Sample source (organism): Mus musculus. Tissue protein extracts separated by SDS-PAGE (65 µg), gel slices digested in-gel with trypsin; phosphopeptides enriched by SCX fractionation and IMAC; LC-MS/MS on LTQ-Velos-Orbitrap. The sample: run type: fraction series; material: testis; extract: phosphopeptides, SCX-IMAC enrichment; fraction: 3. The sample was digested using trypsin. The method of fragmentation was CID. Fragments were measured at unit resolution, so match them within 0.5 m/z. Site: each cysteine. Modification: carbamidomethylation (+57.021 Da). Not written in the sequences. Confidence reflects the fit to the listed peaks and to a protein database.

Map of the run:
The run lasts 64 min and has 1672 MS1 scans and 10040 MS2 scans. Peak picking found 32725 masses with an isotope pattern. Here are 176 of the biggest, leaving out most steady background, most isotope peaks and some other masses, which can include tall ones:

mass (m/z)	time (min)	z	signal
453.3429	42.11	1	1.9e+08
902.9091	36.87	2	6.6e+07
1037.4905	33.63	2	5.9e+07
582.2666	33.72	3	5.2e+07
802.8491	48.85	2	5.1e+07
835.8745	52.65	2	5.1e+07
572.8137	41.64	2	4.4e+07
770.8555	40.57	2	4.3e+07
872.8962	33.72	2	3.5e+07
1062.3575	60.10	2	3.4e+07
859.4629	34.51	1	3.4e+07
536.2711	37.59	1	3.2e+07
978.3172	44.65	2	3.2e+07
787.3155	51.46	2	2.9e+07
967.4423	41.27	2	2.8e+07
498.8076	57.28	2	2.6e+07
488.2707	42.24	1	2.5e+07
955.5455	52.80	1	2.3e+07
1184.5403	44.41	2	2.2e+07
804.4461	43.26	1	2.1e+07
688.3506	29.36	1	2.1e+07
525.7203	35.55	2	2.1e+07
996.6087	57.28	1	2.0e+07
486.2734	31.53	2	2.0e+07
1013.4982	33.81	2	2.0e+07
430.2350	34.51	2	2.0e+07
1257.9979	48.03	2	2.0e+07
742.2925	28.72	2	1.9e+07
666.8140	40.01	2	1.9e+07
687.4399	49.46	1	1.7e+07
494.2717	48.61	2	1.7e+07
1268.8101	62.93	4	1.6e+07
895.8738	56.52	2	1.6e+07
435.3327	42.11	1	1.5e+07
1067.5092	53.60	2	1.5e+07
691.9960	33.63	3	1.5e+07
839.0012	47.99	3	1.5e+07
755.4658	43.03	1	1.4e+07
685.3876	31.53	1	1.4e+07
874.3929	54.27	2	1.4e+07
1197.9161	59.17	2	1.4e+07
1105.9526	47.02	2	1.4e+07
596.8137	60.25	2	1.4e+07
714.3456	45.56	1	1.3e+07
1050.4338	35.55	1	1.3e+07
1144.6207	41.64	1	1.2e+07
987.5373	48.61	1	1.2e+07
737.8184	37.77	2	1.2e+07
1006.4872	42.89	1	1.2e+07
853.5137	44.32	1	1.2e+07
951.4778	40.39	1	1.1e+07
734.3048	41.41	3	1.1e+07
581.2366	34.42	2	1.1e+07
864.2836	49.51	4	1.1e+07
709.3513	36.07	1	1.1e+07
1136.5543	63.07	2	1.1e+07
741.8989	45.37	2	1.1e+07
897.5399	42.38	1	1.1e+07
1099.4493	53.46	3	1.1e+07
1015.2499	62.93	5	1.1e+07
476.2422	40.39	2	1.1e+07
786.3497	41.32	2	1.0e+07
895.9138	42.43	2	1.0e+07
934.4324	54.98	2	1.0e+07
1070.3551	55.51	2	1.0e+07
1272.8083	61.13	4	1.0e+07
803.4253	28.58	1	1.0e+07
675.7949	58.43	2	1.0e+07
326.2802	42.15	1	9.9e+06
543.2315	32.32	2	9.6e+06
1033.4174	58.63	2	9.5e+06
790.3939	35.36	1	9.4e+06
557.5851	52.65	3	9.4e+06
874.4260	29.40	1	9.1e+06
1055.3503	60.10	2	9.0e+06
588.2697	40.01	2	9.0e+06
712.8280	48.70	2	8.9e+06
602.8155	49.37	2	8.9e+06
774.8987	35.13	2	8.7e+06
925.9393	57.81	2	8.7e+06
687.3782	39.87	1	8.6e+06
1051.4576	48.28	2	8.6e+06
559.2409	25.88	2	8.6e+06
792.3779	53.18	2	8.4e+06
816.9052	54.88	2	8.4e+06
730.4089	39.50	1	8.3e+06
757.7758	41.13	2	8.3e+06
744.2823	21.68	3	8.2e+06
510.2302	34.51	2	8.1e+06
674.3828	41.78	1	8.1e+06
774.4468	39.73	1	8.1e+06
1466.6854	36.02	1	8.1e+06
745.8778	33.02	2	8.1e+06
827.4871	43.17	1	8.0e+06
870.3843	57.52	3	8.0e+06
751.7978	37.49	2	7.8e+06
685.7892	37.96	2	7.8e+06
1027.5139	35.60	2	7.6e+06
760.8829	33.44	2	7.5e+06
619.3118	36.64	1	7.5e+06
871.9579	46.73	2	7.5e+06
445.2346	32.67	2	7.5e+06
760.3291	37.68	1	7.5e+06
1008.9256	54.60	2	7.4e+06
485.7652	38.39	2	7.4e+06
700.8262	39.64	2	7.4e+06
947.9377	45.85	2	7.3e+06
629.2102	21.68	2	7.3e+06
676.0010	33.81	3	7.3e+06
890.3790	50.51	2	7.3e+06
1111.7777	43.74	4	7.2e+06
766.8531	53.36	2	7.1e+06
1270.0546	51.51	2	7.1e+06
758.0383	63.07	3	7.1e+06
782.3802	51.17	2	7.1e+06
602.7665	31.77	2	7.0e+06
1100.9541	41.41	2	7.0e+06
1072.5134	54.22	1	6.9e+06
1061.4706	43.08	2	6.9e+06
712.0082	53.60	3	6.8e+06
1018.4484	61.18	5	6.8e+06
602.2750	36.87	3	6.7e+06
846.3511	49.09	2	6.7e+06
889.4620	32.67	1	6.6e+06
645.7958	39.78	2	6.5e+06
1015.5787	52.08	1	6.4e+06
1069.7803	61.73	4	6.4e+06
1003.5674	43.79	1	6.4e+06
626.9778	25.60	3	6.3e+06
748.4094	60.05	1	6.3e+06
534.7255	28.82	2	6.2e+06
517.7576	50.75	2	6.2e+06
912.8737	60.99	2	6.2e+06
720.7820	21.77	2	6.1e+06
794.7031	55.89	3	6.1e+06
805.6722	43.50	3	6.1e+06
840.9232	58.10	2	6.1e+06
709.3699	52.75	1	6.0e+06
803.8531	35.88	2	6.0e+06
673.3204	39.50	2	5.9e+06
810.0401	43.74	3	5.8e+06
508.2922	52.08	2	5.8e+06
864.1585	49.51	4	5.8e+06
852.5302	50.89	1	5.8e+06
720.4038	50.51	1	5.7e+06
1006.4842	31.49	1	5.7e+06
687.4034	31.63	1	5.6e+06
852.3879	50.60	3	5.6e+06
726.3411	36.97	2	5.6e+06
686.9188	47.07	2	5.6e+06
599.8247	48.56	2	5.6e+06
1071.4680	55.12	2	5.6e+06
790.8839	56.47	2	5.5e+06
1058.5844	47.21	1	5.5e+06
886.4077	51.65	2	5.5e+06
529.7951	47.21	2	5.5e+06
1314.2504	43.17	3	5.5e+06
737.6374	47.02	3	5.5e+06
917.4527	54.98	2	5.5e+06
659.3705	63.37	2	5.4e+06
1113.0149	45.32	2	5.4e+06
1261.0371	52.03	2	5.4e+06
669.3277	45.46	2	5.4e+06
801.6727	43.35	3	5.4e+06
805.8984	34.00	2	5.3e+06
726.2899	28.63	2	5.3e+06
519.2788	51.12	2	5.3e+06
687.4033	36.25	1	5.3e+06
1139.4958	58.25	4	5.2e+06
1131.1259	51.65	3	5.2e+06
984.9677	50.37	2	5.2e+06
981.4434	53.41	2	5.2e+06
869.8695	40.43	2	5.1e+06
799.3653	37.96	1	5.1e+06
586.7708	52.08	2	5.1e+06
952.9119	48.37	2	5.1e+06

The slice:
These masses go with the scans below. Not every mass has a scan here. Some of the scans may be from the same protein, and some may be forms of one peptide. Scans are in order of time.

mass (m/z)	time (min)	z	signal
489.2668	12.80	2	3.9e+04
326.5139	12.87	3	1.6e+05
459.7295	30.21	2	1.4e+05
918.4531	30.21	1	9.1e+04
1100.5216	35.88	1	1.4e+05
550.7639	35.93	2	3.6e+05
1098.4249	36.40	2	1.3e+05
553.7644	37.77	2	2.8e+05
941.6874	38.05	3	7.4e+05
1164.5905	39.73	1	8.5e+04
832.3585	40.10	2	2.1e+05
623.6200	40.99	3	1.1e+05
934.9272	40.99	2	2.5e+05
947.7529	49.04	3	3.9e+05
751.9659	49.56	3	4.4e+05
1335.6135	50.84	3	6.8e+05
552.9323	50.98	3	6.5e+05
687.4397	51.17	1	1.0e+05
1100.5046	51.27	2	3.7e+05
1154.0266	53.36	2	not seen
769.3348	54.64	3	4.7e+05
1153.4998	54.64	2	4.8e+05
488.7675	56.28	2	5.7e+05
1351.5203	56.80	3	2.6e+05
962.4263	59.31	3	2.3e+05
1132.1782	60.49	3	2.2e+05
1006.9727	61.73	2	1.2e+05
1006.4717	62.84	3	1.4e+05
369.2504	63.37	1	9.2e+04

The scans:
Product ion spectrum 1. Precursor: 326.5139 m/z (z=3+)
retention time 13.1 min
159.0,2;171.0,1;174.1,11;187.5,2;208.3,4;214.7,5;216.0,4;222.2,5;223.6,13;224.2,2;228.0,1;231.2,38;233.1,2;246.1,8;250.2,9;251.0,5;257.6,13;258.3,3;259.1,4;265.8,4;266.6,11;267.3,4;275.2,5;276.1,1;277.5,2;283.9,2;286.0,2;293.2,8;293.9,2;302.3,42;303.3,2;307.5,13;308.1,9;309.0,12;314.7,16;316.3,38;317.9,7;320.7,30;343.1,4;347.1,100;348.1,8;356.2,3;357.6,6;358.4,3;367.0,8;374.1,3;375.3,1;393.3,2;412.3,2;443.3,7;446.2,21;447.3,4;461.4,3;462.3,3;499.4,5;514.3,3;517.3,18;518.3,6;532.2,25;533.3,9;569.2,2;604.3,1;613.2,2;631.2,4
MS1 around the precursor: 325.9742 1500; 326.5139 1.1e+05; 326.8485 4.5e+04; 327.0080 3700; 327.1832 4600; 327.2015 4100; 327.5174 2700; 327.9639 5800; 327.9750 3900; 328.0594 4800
Candidate: HHVSAVTAR - 0.99
Protein: Protein zwilch homolog (Zwilch, Q8R060)
Peak assignments:
- 174.1: y_3^2
- 223.6: y_4^2
- 231.2: b_4^2
- 246.1: y_2
- 250.2: y_5-H2O^2
- 257.6: b_5-H2O^2
- 259.1: y_5^2
- 266.6: b_5^2
- 316.3: b_6^2
- 320.7: precursor-H2O^3
- 347.1: y_3
- 367.0: b_7^2
- 374.1: b_3
- 446.2: y_4
- 447.3: y_4 13C
- 517.3: y_5
- 518.3: y_5 13C
- 532.2: b_5
- 533.3: b_5 13C
- 604.3: y_6
- 631.2: b_6

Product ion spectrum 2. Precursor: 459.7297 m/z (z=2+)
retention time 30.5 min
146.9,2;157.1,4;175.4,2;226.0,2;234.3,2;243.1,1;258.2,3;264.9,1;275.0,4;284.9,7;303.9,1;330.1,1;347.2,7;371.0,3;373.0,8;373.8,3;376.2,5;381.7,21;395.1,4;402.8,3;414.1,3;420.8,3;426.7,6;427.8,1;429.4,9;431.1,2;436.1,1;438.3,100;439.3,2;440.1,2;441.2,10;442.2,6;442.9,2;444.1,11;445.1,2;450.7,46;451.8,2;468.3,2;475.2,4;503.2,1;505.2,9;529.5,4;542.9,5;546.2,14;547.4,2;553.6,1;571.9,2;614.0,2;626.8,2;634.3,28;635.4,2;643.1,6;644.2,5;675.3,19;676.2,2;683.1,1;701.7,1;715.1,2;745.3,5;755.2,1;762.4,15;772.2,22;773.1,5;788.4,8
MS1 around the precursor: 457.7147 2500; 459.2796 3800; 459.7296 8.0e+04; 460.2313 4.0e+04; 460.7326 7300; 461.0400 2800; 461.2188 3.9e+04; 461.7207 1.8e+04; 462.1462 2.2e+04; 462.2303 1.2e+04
Candidate: (carb)-LQEETGAK - 0.90
Protein: KH domain-containing, RNA-binding, signal transduction-associated protein 1 (Khdrbs1, Q60749) (or a close relative)
Peak assignments:
- 146.9: y_1
- 157.1: b_1
- 275.0: y_3
- 284.9: b_2
- 376.2: y_4
- 381.7: y_7^2
- 414.1: b_3
- 450.7: precursor-H2O^2
- 505.2: y_5
- 634.3: y_6
- 635.4: y_6 13C
- 745.3: y_7-NH3
- 762.4: y_7
- 772.2: b_7
- 773.1: b_7 13C

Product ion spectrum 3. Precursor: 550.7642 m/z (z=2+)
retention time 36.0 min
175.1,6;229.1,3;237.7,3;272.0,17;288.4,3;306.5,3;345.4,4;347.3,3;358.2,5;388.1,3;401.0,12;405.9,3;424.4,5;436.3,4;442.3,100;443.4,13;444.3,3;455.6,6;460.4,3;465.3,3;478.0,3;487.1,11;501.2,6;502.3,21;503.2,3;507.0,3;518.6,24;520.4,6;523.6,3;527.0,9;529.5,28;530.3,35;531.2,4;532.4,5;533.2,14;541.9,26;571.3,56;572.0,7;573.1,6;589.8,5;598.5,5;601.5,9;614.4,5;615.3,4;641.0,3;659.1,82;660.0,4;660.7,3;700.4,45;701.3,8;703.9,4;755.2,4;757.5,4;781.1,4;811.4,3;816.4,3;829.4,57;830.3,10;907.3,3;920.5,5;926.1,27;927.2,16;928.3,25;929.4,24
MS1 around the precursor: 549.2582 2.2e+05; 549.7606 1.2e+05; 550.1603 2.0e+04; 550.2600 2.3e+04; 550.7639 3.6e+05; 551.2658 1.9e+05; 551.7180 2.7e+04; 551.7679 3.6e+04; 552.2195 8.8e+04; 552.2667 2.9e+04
Candidate: (carb)-EVEEEPGLR - 0.90
Protein: Hypoxia up-regulated protein 1 (Hyou1, Q9JKR6)
Peak assignments:
- 175.1: y_1
- 272.0: b_2
- 401.0: b_3
- 442.3: y_4
- 443.4: y_4 13C
- 530.3: b_4
- 531.2: b_4 13C
- 541.9: precursor-H2O^2
- 571.3: y_5
- 659.1: b_5
- 660.0: b_5 13C
- 700.4: y_6
- 701.3: y_6 13C
- 811.4: y_7-H2O
- 829.4: y_7
- 830.3: y_7 13C
- 926.1: b_8
- 927.2: b_8 13C
- 928.3: y_8

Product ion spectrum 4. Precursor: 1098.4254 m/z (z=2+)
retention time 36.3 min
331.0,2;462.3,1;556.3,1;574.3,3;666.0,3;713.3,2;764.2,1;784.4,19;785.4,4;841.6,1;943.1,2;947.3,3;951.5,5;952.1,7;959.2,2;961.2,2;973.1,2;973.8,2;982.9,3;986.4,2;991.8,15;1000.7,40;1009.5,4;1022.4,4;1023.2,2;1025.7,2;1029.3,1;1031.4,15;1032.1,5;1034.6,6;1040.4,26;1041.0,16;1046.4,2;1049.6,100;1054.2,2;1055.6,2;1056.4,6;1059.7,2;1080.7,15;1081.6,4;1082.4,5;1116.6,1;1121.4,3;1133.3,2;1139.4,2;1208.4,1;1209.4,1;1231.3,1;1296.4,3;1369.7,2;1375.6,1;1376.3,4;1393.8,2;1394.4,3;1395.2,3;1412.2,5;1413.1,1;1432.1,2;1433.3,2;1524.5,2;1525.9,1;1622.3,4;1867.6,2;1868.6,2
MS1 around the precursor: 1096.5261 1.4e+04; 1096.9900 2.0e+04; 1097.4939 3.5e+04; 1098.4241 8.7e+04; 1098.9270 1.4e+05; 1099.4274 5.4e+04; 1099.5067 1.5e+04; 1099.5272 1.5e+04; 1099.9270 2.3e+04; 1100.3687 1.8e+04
Candidate: SRSS(ph)S(ph)VGS(ph)SSSYPISSAGPR - 0.25 or SRS(ph)S(ph)SVGS(ph)SSSYPISSAGPR - 0.20 or SRS(ph)SS(ph)VGS(ph)SSSYPISSAGPR - 0.15 or S(ph)RSS(ph)SVGS(ph)SSSYPISSAGPR - 0.10
Protein: Plectin (Plec, Q9QXS1), if the peptide is right
Peak assignments, assuming the first:
- 574.3: y_6
- 666.0: b_6-H3PO4
- 784.4: y_8
- 785.4: y_8 13C
- 947.3: y_9
- 1034.6: y_10
- 1049.6: precursor-H3PO4^2
- 1121.4: y_11
- 1394.4: b_12-H2O
- 1395.2: b_12-NH3
- 1412.2: b_12
- 1413.1: b_12 13C
- 1524.5: b_14-H3PO4
- 1622.3: b_14

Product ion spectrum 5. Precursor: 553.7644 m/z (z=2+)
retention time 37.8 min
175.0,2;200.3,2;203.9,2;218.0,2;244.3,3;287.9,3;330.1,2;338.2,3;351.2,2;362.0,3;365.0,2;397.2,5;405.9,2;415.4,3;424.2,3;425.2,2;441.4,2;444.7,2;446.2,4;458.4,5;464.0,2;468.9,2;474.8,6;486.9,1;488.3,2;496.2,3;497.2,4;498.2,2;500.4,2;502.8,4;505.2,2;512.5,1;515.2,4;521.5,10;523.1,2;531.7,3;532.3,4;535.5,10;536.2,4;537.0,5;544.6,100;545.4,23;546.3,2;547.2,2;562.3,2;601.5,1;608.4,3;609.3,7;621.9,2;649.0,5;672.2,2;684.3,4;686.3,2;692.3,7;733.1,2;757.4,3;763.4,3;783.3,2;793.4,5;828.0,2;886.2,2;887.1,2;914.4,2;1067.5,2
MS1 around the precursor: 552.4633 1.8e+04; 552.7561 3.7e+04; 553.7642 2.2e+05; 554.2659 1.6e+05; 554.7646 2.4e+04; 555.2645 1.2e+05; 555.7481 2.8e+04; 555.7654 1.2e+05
Candidate: none found

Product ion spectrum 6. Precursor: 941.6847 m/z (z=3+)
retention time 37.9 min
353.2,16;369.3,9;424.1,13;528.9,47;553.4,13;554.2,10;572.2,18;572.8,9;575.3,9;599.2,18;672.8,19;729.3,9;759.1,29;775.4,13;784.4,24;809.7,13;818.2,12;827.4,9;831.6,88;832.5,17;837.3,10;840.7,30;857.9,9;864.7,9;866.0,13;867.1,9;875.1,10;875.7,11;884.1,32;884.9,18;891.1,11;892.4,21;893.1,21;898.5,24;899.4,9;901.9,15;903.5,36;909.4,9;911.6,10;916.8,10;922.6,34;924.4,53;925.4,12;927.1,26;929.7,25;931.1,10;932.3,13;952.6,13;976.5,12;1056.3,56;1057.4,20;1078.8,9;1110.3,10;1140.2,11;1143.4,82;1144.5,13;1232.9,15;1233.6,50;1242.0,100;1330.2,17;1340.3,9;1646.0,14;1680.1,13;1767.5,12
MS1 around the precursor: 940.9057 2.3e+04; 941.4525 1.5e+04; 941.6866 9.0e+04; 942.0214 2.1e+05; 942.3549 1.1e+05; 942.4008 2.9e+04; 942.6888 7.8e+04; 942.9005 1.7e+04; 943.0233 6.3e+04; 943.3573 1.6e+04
Candidate: GGPEPPAS(ph)SEM(ox)DDNSLSPEACYECK - 0.45 or GGPEPPASS(ph)EM(ox)DDNSLSPEACYECK - 0.40 or GGPEPPASSEM(ox)DDNS(ph)LSPEACYECK - 0.05
Protein: Fibrillin-1 (Fbn1, Q61554)
Peak assignments, assuming the first:
- 528.9: y_8^2
- 572.2: y_9^2
- 599.2: y_4
- 729.3: y_12^2
- 759.1: y_5
- 775.4: b_15-H2O^2
- 784.4: b_15^2
- 831.6: b_16-H2O^2
- 840.7: b_16^2
- 884.1: b_17^2 or b_18-H3PO4^2
- 1056.3: y_8
- 1057.4: y_8 13C
- 1143.4: y_9
- 1144.5: y_9 13C
- 1242.0: y_21^2
- 1767.5: b_17

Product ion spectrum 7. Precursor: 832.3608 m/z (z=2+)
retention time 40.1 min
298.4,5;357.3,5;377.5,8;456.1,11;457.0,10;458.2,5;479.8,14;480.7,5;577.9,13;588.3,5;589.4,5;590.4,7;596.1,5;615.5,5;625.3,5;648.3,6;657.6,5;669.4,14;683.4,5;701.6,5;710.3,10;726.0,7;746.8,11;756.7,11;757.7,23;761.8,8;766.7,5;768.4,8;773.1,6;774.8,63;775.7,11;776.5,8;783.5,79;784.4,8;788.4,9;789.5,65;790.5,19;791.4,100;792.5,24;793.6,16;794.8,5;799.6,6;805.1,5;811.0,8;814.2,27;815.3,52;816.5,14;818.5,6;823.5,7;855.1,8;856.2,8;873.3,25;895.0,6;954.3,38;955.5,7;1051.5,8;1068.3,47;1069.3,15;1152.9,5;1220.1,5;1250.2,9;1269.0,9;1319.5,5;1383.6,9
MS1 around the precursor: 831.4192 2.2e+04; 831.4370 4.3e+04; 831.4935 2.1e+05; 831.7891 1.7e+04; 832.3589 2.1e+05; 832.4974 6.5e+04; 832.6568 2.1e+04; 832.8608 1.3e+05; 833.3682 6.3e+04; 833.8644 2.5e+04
Candidate: S(ph)LDSINYPSETETK - 0.60 or SLDS(ph)INYPSETETK - 0.30
Protein: Pleckstrin homology domain containing, family G (with RhoGef domain) member 1 (Plekhg1, A0A5F8MPP0)
Peak assignments, assuming the first:
- 596.1: b_5
- 710.3: b_6
- 783.5: precursor-H3PO4^2
- 791.4: y_7
- 792.5: y_7 13C
- 823.5: precursor-H2O^2
- 856.2: b_7-NH3
- 873.3: b_7
- 954.3: y_8
- 1051.5: y_9-NH3
- 1068.3: y_9
- 1069.3: y_9 13C
- 1383.6: y_12

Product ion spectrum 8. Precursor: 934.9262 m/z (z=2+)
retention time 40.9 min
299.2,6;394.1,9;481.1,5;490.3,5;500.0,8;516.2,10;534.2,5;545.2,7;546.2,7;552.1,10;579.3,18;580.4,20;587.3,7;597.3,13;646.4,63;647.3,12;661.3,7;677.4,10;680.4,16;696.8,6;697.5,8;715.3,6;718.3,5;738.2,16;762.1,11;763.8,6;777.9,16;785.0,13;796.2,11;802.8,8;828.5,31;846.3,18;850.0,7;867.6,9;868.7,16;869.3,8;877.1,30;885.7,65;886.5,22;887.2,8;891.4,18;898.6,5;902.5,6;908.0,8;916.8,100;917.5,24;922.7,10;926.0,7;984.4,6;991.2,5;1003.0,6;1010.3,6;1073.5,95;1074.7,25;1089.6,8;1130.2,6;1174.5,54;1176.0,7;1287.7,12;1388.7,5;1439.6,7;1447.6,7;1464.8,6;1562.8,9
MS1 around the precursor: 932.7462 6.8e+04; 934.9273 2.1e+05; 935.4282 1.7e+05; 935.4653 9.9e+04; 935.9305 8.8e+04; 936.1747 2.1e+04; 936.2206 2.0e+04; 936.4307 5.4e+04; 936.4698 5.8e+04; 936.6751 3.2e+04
Candidate: S(ph)PESTLTPTLNQNVCK - 0.98
Protein: Ras association domain-containing protein 5 (Rassf5, Q5EBH1)
Peak assignments:
- 394.1: b_3
- 481.1: b_4
- 597.3: b_6-H3PO4
- 738.2: y_13^2
- 796.2: b_7
- 802.8: y_14^2
- 885.7: precursor-H3PO4^2
- 926.0: precursor-H2O^2
- 1073.5: y_9
- 1074.7: y_9 13C
- 1174.5: y_10
- 1287.7: y_11
- 1388.7: y_12
- 1464.8: b_14-H3PO4
- 1562.8: b_14

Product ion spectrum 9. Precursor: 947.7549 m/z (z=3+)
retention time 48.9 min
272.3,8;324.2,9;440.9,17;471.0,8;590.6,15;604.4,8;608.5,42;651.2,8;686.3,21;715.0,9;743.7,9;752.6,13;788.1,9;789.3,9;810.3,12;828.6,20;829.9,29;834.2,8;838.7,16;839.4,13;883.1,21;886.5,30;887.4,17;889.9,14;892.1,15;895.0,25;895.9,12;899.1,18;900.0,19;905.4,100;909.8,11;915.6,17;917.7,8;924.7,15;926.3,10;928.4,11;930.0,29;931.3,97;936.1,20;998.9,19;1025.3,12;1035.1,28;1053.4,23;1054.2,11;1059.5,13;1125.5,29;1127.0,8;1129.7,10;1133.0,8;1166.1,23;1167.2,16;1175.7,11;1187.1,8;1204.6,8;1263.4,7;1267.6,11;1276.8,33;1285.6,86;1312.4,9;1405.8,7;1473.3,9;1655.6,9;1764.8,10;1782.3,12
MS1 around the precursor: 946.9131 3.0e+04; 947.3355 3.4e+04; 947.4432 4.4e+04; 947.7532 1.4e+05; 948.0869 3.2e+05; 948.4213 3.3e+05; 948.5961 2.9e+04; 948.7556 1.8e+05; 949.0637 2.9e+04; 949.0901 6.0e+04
Candidate: LTLSGSDS(ph)VILGDTTNGANDEEDGQPR - 0.30 or LTLS(ph)GSDSVILGDTTNGANDEEDGQPR - 0.25 or LTLSGS(ph)DSVILGDTTNGANDEEDGQPR - 0.25 or LT(ph)LSGSDSVILGDTTNGANDEEDGQPR - 0.10
Protein: Serine incorporator 3 (Serinc3, Q9QZI9)
Peak assignments, assuming the first:
- 651.2: y_12^2
- 829.9: y_7
- 892.1: b_18^2
- 895.0: y_17^2
- 900.0: b_19-H3PO4^2
- 1035.1: b_10-H2O or y_20-H3PO4^2
- 1166.1: b_11
- 1167.2: b_11 13C
- 1187.1: y_11
- 1204.6: y_23-H2O^2
- 1276.8: b_25-H2O^2 or b_25-NH3^2
- 1285.6: b_25^2

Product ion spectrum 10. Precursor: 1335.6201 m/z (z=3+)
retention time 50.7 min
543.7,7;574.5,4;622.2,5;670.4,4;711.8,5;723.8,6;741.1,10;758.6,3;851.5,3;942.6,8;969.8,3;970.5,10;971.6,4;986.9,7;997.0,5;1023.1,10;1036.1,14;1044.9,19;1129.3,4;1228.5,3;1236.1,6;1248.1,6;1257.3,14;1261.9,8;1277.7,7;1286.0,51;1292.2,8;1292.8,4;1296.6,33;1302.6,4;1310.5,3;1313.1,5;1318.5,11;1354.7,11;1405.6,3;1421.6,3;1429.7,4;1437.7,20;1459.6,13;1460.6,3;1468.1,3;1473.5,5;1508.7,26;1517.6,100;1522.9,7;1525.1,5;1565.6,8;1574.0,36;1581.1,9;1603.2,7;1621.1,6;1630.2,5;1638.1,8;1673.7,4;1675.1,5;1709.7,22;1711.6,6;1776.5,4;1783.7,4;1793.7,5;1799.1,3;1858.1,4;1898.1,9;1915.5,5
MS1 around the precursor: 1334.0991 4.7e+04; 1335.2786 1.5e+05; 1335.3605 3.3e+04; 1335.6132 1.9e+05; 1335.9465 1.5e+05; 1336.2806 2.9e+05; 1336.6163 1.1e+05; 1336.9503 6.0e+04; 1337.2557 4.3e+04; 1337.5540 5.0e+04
Candidate: TVAISDAAQLPQDYCTT(ph)PGGTLFSTT(ph)PGGTRIIYDR with an M+1 precursor - 0.30 or TVAISDAAQLPQDYCTT(ph)PGGTLFS(ph)TTPGGTRIIYDR with an M+1 precursor - 0.10 or TVAISDAAQLPQDYCT(ph)TPGGTLFSTT(ph)PGGTRIIYDR with an M+1 precursor - 0.10 or TVAISDAAQLPQDYCTT(ph)PGGTLFST(ph)TPGGTRIIYDR with an M+1 precursor - 0.05
Protein: Eukaryotic translation initiation factor 4E-binding protein 2 (Eif4ebp2, P70445), if the peptide is right
Peak assignments, assuming the first:
- 574.5: y_10^2
- 942.6: a_10
- 970.5: b_10
- 971.6: b_10 13C
- 1044.9: y_19^2
- 1257.3: y_22-H2O^2
- 1429.7: y_12
- 1508.7: y_26-H2O^2
- 1517.6: y_26^2
- 1525.1: y_27-H3PO4^2
- 1574.0: y_27^2
- 1673.7: y_29^2
- 1709.7: y_30^2
- 1776.5: b_33^2
- 1915.5: b_35^2

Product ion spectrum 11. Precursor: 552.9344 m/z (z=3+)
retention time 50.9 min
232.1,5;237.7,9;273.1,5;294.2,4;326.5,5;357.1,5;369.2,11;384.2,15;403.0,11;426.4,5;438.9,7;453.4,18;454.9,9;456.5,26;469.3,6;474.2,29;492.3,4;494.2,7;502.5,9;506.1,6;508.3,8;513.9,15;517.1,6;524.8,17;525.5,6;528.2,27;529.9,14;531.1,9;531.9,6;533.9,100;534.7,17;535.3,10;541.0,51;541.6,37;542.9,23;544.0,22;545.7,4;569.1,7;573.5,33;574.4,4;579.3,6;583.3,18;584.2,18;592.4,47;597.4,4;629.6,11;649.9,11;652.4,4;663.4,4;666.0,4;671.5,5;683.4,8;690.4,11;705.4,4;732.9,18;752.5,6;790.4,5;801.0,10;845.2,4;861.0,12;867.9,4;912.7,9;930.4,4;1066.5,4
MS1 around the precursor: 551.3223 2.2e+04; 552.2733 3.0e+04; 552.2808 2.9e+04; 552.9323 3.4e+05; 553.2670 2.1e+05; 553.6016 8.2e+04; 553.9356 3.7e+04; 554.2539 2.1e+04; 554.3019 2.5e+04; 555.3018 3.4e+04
Candidate: SS(ph)SLESLQTAVAEVR - 0.35 or SSS(ph)LESLQTAVAEVR - 0.30 or S(ph)SSLESLQTAVAEVR - 0.20 or SSSLES(ph)LQTAVAEVR - 0.10
Protein: Partitioning defective 3 homolog B (Pard3b, Q9CSB4)
Peak assignments, assuming the first:
- 237.7: y_4^2
- 357.1: b_4-H3PO4
- 403.0: y_3
- 474.2: y_4
- 533.9: b_10-H2O^2
- 542.9: b_10^2
- 573.5: y_5
- 574.4: y_5 13C
- 583.3: b_11-H2O^2
- 592.4: b_11^2
- 683.4: b_13-H2O^2
- 732.9: b_14-H2O^2
- 1066.5: b_10-H2O

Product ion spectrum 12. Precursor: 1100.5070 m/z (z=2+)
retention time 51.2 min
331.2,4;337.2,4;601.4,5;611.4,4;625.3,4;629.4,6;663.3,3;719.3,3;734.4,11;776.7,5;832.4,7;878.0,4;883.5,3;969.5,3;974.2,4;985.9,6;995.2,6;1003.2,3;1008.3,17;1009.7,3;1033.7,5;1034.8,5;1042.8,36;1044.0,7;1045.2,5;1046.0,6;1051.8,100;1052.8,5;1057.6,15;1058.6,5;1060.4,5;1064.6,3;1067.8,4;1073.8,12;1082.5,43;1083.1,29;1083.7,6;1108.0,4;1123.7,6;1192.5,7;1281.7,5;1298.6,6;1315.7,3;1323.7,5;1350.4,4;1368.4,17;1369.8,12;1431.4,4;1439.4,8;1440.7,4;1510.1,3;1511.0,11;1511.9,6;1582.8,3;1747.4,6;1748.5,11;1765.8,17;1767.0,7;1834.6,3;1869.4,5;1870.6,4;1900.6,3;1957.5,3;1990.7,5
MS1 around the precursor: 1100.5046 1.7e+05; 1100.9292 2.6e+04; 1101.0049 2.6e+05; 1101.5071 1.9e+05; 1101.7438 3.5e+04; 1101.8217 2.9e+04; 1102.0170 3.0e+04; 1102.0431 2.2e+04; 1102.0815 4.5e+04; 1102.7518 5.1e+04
Candidate: IPGS(ph)PSAAASSADMTFGGLASPK - 0.98
Protein: E3 ubiquitin-protein ligase MYCBP2 (Mycbp2, Q7TPH6)
Peak assignments:
- 331.2: y_3
- 337.2: b_4-H3PO4
- 601.4: b_6-H2O
- 611.4: y_7-H2O
- 629.4: y_7
- 663.3: b_8-H3PO4
- 734.4: b_9-H3PO4
- 832.4: b_9
- 883.5: y_19^2
- 1008.3: y_10
- 1051.8: precursor-H3PO4^2
- 1123.7: y_11
- 1192.5: b_13
- 1281.7: y_13
- 1323.7: b_14
- 1368.4: y_14
- 1439.4: y_15
- 1511.0: y_16
- 1511.9: y_16 13C
- 1765.8: y_19

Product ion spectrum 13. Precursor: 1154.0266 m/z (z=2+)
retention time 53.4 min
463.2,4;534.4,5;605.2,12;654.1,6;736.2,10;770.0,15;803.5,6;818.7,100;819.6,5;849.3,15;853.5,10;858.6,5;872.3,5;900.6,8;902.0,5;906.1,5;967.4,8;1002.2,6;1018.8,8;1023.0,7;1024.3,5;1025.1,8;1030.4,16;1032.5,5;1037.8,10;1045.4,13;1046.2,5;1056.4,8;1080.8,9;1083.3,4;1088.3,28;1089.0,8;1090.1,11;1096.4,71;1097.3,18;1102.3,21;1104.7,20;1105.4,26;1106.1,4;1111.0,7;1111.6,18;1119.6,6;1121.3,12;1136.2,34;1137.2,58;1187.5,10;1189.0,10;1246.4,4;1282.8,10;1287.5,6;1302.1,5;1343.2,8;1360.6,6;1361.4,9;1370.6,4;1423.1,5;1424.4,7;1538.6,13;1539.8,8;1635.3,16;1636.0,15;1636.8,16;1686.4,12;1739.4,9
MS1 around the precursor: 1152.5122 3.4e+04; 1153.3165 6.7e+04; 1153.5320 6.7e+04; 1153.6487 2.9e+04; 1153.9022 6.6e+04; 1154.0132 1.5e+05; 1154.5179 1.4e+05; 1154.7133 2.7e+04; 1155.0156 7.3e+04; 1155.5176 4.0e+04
Candidate: QMNMS(ph)PPPGNAGPVIMSLEEK - 0.99
Protein: Polyadenylate-binding protein 2 (Pabpn1, Q8CCS6)
Peak assignments:
- 605.2: y_5
- 654.1: b_5-H2O
- 736.2: y_6
- 770.0: y_15^2
- 818.7: y_16^2
- 849.3: y_7
- 902.0: y_17^2
- 967.4: y_18^2
- 1002.2: b_9-H2O
- 1024.3: y_19^2
- 1045.4: y_9
- 1046.2: y_9 13C
- 1090.1: y_20^2
- 1102.3: y_10
- 1105.4: precursor-H3PO4^2
- 1287.5: y_12
- 1360.6: b_14-H3PO4
- 1538.6: y_15
- 1539.8: y_15 13C

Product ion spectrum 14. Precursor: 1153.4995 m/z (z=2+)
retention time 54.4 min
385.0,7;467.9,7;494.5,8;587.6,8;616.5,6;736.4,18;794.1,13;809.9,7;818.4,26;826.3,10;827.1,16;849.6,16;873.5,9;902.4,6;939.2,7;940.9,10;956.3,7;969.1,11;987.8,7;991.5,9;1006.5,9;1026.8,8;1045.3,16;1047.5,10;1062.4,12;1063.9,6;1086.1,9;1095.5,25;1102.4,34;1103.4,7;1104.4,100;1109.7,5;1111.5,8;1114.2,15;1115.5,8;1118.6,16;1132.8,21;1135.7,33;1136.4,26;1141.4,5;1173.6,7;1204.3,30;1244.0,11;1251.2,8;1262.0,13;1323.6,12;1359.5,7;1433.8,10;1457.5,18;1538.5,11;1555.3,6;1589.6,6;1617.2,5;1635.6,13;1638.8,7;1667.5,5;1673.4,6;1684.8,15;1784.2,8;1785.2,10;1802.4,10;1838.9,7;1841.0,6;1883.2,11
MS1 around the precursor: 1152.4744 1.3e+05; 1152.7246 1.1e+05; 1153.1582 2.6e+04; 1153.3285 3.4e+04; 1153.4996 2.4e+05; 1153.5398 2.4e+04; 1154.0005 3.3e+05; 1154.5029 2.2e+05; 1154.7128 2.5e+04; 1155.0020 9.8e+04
Against scan 13, the neutral mass is about 1.05 Da lighter. Recurring here: that scan's y_6, y_7, y_9, y_10, y_15 and y_16^2.
Candidate: (pyro)-QM(ox)NMS(ph)PPPGNAGPVIMSLEEK - 0.50 or (pyro)-QMNM(ox)S(ph)PPPGNAGPVIMSLEEK - 0.40
Protein: Polyadenylate-binding protein 2 (Pabpn1, Q8CCS6)
Peak assignments, assuming the first:
- 587.6: y_11^2
- 736.4: y_6
- 818.4: y_16^2
- 849.6: y_7
- 1045.3: y_9
- 1102.4: y_10
- 1103.4: y_10 13C
- 1104.4: precursor-H3PO4^2
- 1173.6: y_11
- 1204.3: b_11
- 1359.5: b_14-H3PO4
- 1457.5: b_14
- 1538.5: y_15
- 1635.6: y_16
- 1673.4: a_16

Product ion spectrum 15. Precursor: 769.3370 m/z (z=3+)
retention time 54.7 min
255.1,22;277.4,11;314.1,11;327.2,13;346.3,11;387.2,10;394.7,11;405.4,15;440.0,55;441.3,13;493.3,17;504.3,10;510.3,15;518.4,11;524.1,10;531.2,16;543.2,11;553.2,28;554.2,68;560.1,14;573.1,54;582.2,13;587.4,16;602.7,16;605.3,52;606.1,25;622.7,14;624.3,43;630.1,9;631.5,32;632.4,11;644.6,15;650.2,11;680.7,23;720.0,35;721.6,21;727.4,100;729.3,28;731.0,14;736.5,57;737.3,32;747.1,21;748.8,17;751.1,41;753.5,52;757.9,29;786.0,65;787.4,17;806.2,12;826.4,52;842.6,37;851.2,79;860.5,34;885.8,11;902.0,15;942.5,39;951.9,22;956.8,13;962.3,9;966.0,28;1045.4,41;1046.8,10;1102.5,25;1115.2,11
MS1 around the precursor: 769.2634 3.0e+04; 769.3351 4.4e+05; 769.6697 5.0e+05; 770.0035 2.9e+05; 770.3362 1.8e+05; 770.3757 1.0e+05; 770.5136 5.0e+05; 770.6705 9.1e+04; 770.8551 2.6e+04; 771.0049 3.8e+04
Candidate: (pyro)-QMNM(ox)S(ph)PPPGNAGPVIMSLEEK - 0.50 or (pyro)-QM(ox)NMS(ph)PPPGNAGPVIMSLEEK - 0.50
Protein: Polyadenylate-binding protein 2 (Pabpn1, Q8CCS6)
Peak assignments, assuming the first:
- 387.2: y_3-H2O
- 504.3: b_4
- 518.4: b_10-H3PO4^2 or y_4
- 573.1: b_5-H3PO4
- 582.2: b_12-H3PO4^2
- 587.4: y_11^2
- 602.7: b_11^2
- 605.3: y_5
- 631.5: b_12^2
- 644.6: y_12^2
- 721.6: y_14^2
- 729.3: b_14^2
- 786.0: b_15^2
- 851.2: b_16^2
- 902.0: y_17^2
- 942.5: b_18-H2O^2
- 962.3: b_8
- 1045.4: y_9
- 1102.5: y_10

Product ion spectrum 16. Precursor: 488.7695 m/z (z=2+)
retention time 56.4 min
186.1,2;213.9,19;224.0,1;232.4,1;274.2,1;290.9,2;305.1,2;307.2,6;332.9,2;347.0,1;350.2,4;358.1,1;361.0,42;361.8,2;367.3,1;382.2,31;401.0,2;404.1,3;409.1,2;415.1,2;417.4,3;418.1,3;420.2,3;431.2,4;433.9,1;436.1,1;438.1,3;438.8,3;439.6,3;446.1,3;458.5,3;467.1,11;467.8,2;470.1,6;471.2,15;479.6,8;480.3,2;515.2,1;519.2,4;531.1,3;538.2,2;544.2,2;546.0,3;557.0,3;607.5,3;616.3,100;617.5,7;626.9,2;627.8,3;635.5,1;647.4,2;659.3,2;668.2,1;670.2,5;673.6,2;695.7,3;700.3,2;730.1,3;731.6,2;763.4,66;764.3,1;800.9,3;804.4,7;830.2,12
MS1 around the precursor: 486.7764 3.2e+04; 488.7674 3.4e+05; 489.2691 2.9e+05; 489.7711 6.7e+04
Candidate: unknown

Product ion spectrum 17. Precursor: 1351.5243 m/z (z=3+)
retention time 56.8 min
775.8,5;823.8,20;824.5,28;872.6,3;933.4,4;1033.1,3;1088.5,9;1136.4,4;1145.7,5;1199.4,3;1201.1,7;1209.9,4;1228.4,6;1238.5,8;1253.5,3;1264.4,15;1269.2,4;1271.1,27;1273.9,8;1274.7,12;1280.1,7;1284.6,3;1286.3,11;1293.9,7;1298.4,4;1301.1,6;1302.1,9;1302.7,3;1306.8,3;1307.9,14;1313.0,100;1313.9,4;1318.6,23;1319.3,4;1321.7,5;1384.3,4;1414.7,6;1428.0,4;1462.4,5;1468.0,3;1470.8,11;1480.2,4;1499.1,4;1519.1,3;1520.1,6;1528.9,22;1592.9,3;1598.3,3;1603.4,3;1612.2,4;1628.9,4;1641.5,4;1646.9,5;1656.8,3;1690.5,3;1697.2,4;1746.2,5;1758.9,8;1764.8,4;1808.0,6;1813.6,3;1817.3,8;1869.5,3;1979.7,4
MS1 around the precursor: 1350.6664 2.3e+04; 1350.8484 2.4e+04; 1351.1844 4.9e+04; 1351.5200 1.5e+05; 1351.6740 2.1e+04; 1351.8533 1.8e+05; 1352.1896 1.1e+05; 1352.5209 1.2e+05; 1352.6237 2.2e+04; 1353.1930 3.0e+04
Candidate: unassigned

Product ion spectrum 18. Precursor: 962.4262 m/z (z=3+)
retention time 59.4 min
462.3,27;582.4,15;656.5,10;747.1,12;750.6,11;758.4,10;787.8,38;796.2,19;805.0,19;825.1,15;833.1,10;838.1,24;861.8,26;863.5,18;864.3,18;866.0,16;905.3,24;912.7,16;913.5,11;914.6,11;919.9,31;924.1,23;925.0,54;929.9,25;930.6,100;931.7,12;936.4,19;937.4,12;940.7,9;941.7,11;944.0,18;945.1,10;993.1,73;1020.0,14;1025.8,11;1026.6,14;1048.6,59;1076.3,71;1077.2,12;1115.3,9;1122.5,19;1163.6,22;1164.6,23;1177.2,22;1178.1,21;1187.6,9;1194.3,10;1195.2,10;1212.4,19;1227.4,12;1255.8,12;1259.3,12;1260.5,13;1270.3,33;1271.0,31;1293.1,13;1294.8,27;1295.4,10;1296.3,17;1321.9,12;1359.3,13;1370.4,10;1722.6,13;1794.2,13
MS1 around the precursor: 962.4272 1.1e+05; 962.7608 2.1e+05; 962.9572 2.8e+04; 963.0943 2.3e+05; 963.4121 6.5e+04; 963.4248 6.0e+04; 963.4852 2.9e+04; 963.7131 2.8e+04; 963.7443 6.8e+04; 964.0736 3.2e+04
Candidate: TMIS(ph)PPQTPENADEMSPDAFLASVEK - 0.70 or TMISPPQT(ph)PENADEMSPDAFLASVEK - 0.10 or T(ph)MISPPQTPENADEMSPDAFLASVEK - 0.10
Protein: Tetratricopeptide repeat protein 12 (Ttc12, Q8BW49)
Peak assignments, assuming the first:
- 462.3: y_4
- 582.4: y_11^2
- 787.8: b_14-H2O^2 or b_14-NH3^2
- 861.8: b_15^2
- 905.3: b_16^2 or b_17-H3PO4^2
- 929.9: precursor-H3PO4^3
- 936.4: b_8
- 937.4: b_8 13C
- 1163.6: y_11
- 1177.2: b_21^2
- 1212.4: b_22^2
- 1270.3: y_23^2
- 1370.4: b_25^2
- 1722.6: b_15

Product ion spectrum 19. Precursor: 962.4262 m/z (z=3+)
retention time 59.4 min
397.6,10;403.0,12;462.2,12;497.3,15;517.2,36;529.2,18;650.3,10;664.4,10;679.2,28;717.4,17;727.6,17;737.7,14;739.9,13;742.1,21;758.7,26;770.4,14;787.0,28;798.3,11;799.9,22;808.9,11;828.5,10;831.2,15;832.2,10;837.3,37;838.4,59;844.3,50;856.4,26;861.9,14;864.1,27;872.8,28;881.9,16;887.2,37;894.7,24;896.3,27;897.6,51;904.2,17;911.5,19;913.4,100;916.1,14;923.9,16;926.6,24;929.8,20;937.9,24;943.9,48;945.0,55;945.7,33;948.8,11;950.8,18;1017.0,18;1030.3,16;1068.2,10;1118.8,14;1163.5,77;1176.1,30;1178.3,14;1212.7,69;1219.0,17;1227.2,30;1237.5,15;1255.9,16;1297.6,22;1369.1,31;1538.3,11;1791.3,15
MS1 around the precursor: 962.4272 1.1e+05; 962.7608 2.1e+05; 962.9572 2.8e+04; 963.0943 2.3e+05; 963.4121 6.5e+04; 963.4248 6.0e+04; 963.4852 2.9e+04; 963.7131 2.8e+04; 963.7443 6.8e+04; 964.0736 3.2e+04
Candidate: TMISPPQT(ph)PENADEMSPDAFLASVEK - 0.55 or TMIS(ph)PPQTPENADEMSPDAFLASVEK - 0.15 or TMISPPQTPENADEMS(ph)PDAFLASVEK - 0.15
Protein: Tetratricopeptide repeat protein 12 (Ttc12, Q8BW49)
Peak assignments, assuming the first:
- 397.6: y_7^2
- 462.2: y_4
- 517.2: b_9^2
- 838.4: b_8-H3PO4
- 856.4: b_16-H3PO4^2
- 861.9: b_15^2
- 929.8: precursor-H3PO4^3
- 945.0: b_17-H2O^2
- 1017.0: y_19-H3PO4^2
- 1163.5: y_11
- 1178.3: y_22-H3PO4^2 or y_21^2
- 1212.7: b_22^2
- 1227.2: y_22^2
- 1255.9: b_23^2

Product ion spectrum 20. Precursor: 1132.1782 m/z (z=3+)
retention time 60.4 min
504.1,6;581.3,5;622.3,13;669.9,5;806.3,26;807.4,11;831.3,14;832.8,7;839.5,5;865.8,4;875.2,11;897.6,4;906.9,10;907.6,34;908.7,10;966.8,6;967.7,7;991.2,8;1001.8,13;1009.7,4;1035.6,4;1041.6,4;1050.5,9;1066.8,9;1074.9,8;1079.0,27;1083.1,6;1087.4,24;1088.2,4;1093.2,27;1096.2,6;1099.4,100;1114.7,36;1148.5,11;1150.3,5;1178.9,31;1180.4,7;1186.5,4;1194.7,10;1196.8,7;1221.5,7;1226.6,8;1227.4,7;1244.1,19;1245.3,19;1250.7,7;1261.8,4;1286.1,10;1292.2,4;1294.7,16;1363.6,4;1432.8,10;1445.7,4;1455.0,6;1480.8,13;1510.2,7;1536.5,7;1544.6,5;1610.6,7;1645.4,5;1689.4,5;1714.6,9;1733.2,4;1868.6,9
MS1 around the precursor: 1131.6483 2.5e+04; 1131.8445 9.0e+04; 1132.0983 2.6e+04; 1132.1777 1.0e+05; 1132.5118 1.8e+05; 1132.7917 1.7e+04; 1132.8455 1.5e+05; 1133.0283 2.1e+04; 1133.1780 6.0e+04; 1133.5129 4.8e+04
Candidate: IASSSSENNFLSGS(ph)PSSPMGDILQTPQFQMR with an M+1 precursor - 0.80 or IASSSSENNFLSGSPSS(ph)PMGDILQTPQFQMR with an M+1 precursor - 0.05
Protein: Nuclear mitotic apparatus protein 1 (Numa1, E9Q7G0)
Peak assignments, assuming the first:
- 581.3: y_4
- 806.3: y_6
- 807.4: y_6 13C
- 831.3: y_14^2
- 875.2: y_15^2
- 907.6: y_7
- 908.7: y_7 13C
- 1001.8: y_18-H3PO4^2
- 1035.6: y_8
- 1041.6: y_18-H2O^2
- 1050.5: y_18^2
- 1066.8: b_21^2
- 1079.0: y_19^2
- 1099.4: precursor-H3PO4^3
- 1114.7: b_22-H2O^2
- 1148.5: y_9
- 1178.9: y_21^2
- 1261.8: y_10
- 1294.7: b_13 or b_25^2
- 1363.6: b_14-H3PO4
- 1480.8: b_28^2
- 1544.6: b_29^2
- 1714.6: b_17-H2O

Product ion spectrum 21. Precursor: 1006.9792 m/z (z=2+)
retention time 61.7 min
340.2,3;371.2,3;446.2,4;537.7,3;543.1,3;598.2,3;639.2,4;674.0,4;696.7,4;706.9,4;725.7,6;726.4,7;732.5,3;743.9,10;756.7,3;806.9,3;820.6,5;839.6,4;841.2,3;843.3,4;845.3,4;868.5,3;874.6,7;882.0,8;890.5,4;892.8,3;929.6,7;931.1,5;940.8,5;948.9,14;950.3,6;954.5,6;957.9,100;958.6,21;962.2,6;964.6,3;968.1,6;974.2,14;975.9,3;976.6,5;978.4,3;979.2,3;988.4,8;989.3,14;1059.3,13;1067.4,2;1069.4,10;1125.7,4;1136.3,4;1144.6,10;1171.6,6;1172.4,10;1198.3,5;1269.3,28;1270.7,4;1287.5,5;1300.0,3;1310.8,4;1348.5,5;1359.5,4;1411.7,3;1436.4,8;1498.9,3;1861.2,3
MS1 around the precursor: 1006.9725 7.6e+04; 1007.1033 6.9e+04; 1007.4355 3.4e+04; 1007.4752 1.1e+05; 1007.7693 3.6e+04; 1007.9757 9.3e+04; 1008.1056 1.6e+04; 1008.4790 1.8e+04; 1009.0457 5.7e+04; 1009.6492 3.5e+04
Candidate: GPPTFEDPLAFDGLS(ph)LTR - 0.55 or GPPTFEDPLAFDGLSLT(ph)R - 0.35
Protein: Ecotropic viral integration site 5 like (Evi5l, H3BKQ3)
Peak assignments, assuming the first:
- 371.2: y_3-H2O
- 537.7: y_10-H3PO4^2
- 743.9: b_7
- 890.5: y_8-H3PO4
- 954.5: b_9
- 957.9: precursor-H3PO4^2
- 978.4: y_17^2
- 988.4: y_8
- 1059.3: y_9
- 1171.6: y_11-H3PO4
- 1172.4: y_10 or b_11
- 1269.3: y_11
- 1287.5: b_12

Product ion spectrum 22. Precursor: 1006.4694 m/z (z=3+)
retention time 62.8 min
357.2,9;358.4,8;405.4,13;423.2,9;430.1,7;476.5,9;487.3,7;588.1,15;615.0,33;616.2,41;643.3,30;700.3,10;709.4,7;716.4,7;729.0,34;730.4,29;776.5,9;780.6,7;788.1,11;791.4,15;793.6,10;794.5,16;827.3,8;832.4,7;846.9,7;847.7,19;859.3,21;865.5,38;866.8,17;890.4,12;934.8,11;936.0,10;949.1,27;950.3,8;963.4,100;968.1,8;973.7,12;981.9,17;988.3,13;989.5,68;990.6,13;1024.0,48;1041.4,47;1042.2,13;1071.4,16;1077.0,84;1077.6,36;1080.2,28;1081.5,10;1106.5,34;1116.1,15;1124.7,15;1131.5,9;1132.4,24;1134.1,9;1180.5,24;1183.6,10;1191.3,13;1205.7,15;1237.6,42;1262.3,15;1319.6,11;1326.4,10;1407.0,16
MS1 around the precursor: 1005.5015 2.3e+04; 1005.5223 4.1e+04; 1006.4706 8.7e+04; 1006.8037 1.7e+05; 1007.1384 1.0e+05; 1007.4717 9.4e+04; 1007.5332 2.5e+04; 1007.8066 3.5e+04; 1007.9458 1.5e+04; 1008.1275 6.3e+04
Candidate: SLFFGSILAPVHSPQGPNPVLAEDS(ph)DGEG - 0.90
Protein: Cell cycle checkpoint control protein RAD9A (Rad9a, Q9Z0F6)
Peak assignments:
- 788.1: y_7
- 791.4: b_15^2
- 859.3: y_8
- 865.5: b_8
- 1024.0: b_20^2
- 1041.4: y_20^2
- 1071.4: y_10
- 1077.0: y_21^2
- 1080.2: b_21^2
- 1106.5: b_22-H2O^2
- 1124.7: y_22-H2O^2
- 1180.5: b_23^2
- 1237.6: b_24^2
- 1262.3: y_25^2
- 1407.0: b_27^2

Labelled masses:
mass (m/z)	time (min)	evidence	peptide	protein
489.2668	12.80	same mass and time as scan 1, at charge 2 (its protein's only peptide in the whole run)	HHVSAVTAR	Zwilch (rests on one peptide)
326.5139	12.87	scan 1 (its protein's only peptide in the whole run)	HHVSAVTAR	Zwilch (rests on one peptide)
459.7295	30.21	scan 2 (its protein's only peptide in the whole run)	(carb)-LQEETGAK	Khdrbs1 (or a close relative) (rests on one peptide)
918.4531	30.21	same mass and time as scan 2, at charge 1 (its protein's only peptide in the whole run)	(carb)-LQEETGAK	Khdrbs1 (or a close relative) (rests on one peptide)
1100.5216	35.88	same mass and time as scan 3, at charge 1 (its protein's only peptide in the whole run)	(carb)-EVEEEPGLR	Hyou1 (rests on one peptide)
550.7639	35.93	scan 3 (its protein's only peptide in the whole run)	(carb)-EVEEEPGLR	Hyou1 (rests on one peptide)
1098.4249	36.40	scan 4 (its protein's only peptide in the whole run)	SRSS(ph)S(ph)VGS(ph)SSSYPISSAGPR (only a guess)	Plec, if the peptide is right (rests on one peptide)
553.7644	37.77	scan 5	unknown	-
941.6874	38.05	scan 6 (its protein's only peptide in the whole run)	GGPEPPAS(ph)SEM(ox)DDNSLSPEACYECK (site uncertain)	Fbn1 (rests on one peptide)
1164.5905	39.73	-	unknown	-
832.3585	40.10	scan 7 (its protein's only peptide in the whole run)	S(ph)LDSINYPSETETK (site uncertain)	Plekhg1 (rests on one peptide)
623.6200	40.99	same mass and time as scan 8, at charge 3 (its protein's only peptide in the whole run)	S(ph)PESTLTPTLNQNVCK	Rassf5 (rests on one peptide)
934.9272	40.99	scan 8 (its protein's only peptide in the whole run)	S(ph)PESTLTPTLNQNVCK	Rassf5 (rests on one peptide)
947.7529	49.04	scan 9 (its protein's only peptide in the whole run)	LTLSGSDS(ph)VILGDTTNGANDEEDGQPR (site uncertain)	Serinc3 (rests on one peptide)
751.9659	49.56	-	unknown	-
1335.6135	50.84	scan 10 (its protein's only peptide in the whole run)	TVAISDAAQLPQDYCTT(ph)PGGTLFSTT(ph)PGGTRIIYDR with an M+1 precursor (only a guess)	Eif4ebp2, if the peptide is right (rests on one peptide)
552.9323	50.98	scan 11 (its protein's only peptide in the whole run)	SS(ph)SLESLQTAVAEVR (site uncertain)	Pard3b (rests on one peptide)
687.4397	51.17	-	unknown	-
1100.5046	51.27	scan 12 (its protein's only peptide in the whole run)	IPGS(ph)PSAAASSADMTFGGLASPK	Mycbp2 (rests on one peptide)
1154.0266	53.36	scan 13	QMNMS(ph)PPPGNAGPVIMSLEEK	Pabpn1
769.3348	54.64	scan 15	(pyro)-QMNM(ox)S(ph)PPPGNAGPVIMSLEEK (site uncertain)	Pabpn1
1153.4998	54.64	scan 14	(pyro)-QM(ox)NMS(ph)PPPGNAGPVIMSLEEK (site uncertain)	Pabpn1
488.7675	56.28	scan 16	unknown	-
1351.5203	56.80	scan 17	unknown	-
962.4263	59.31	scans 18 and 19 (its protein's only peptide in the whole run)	TMIS(ph)PPQTPENADEMSPDAFLASVEK (site uncertain)	Ttc12 (rests on one peptide)
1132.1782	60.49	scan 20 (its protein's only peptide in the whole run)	IASSSSENNFLSGS(ph)PSSPMGDILQTPQFQMR with an M+1 precursor (site uncertain)	Numa1 (rests on one peptide)
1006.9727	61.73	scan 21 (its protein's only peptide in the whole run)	GPPTFEDPLAFDGLS(ph)LTR (site uncertain)	Evi5l (rests on one peptide)
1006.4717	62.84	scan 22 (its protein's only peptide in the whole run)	SLFFGSILAPVHSPQGPNPVLAEDS(ph)DGEG	Rad9a (rests on one peptide)
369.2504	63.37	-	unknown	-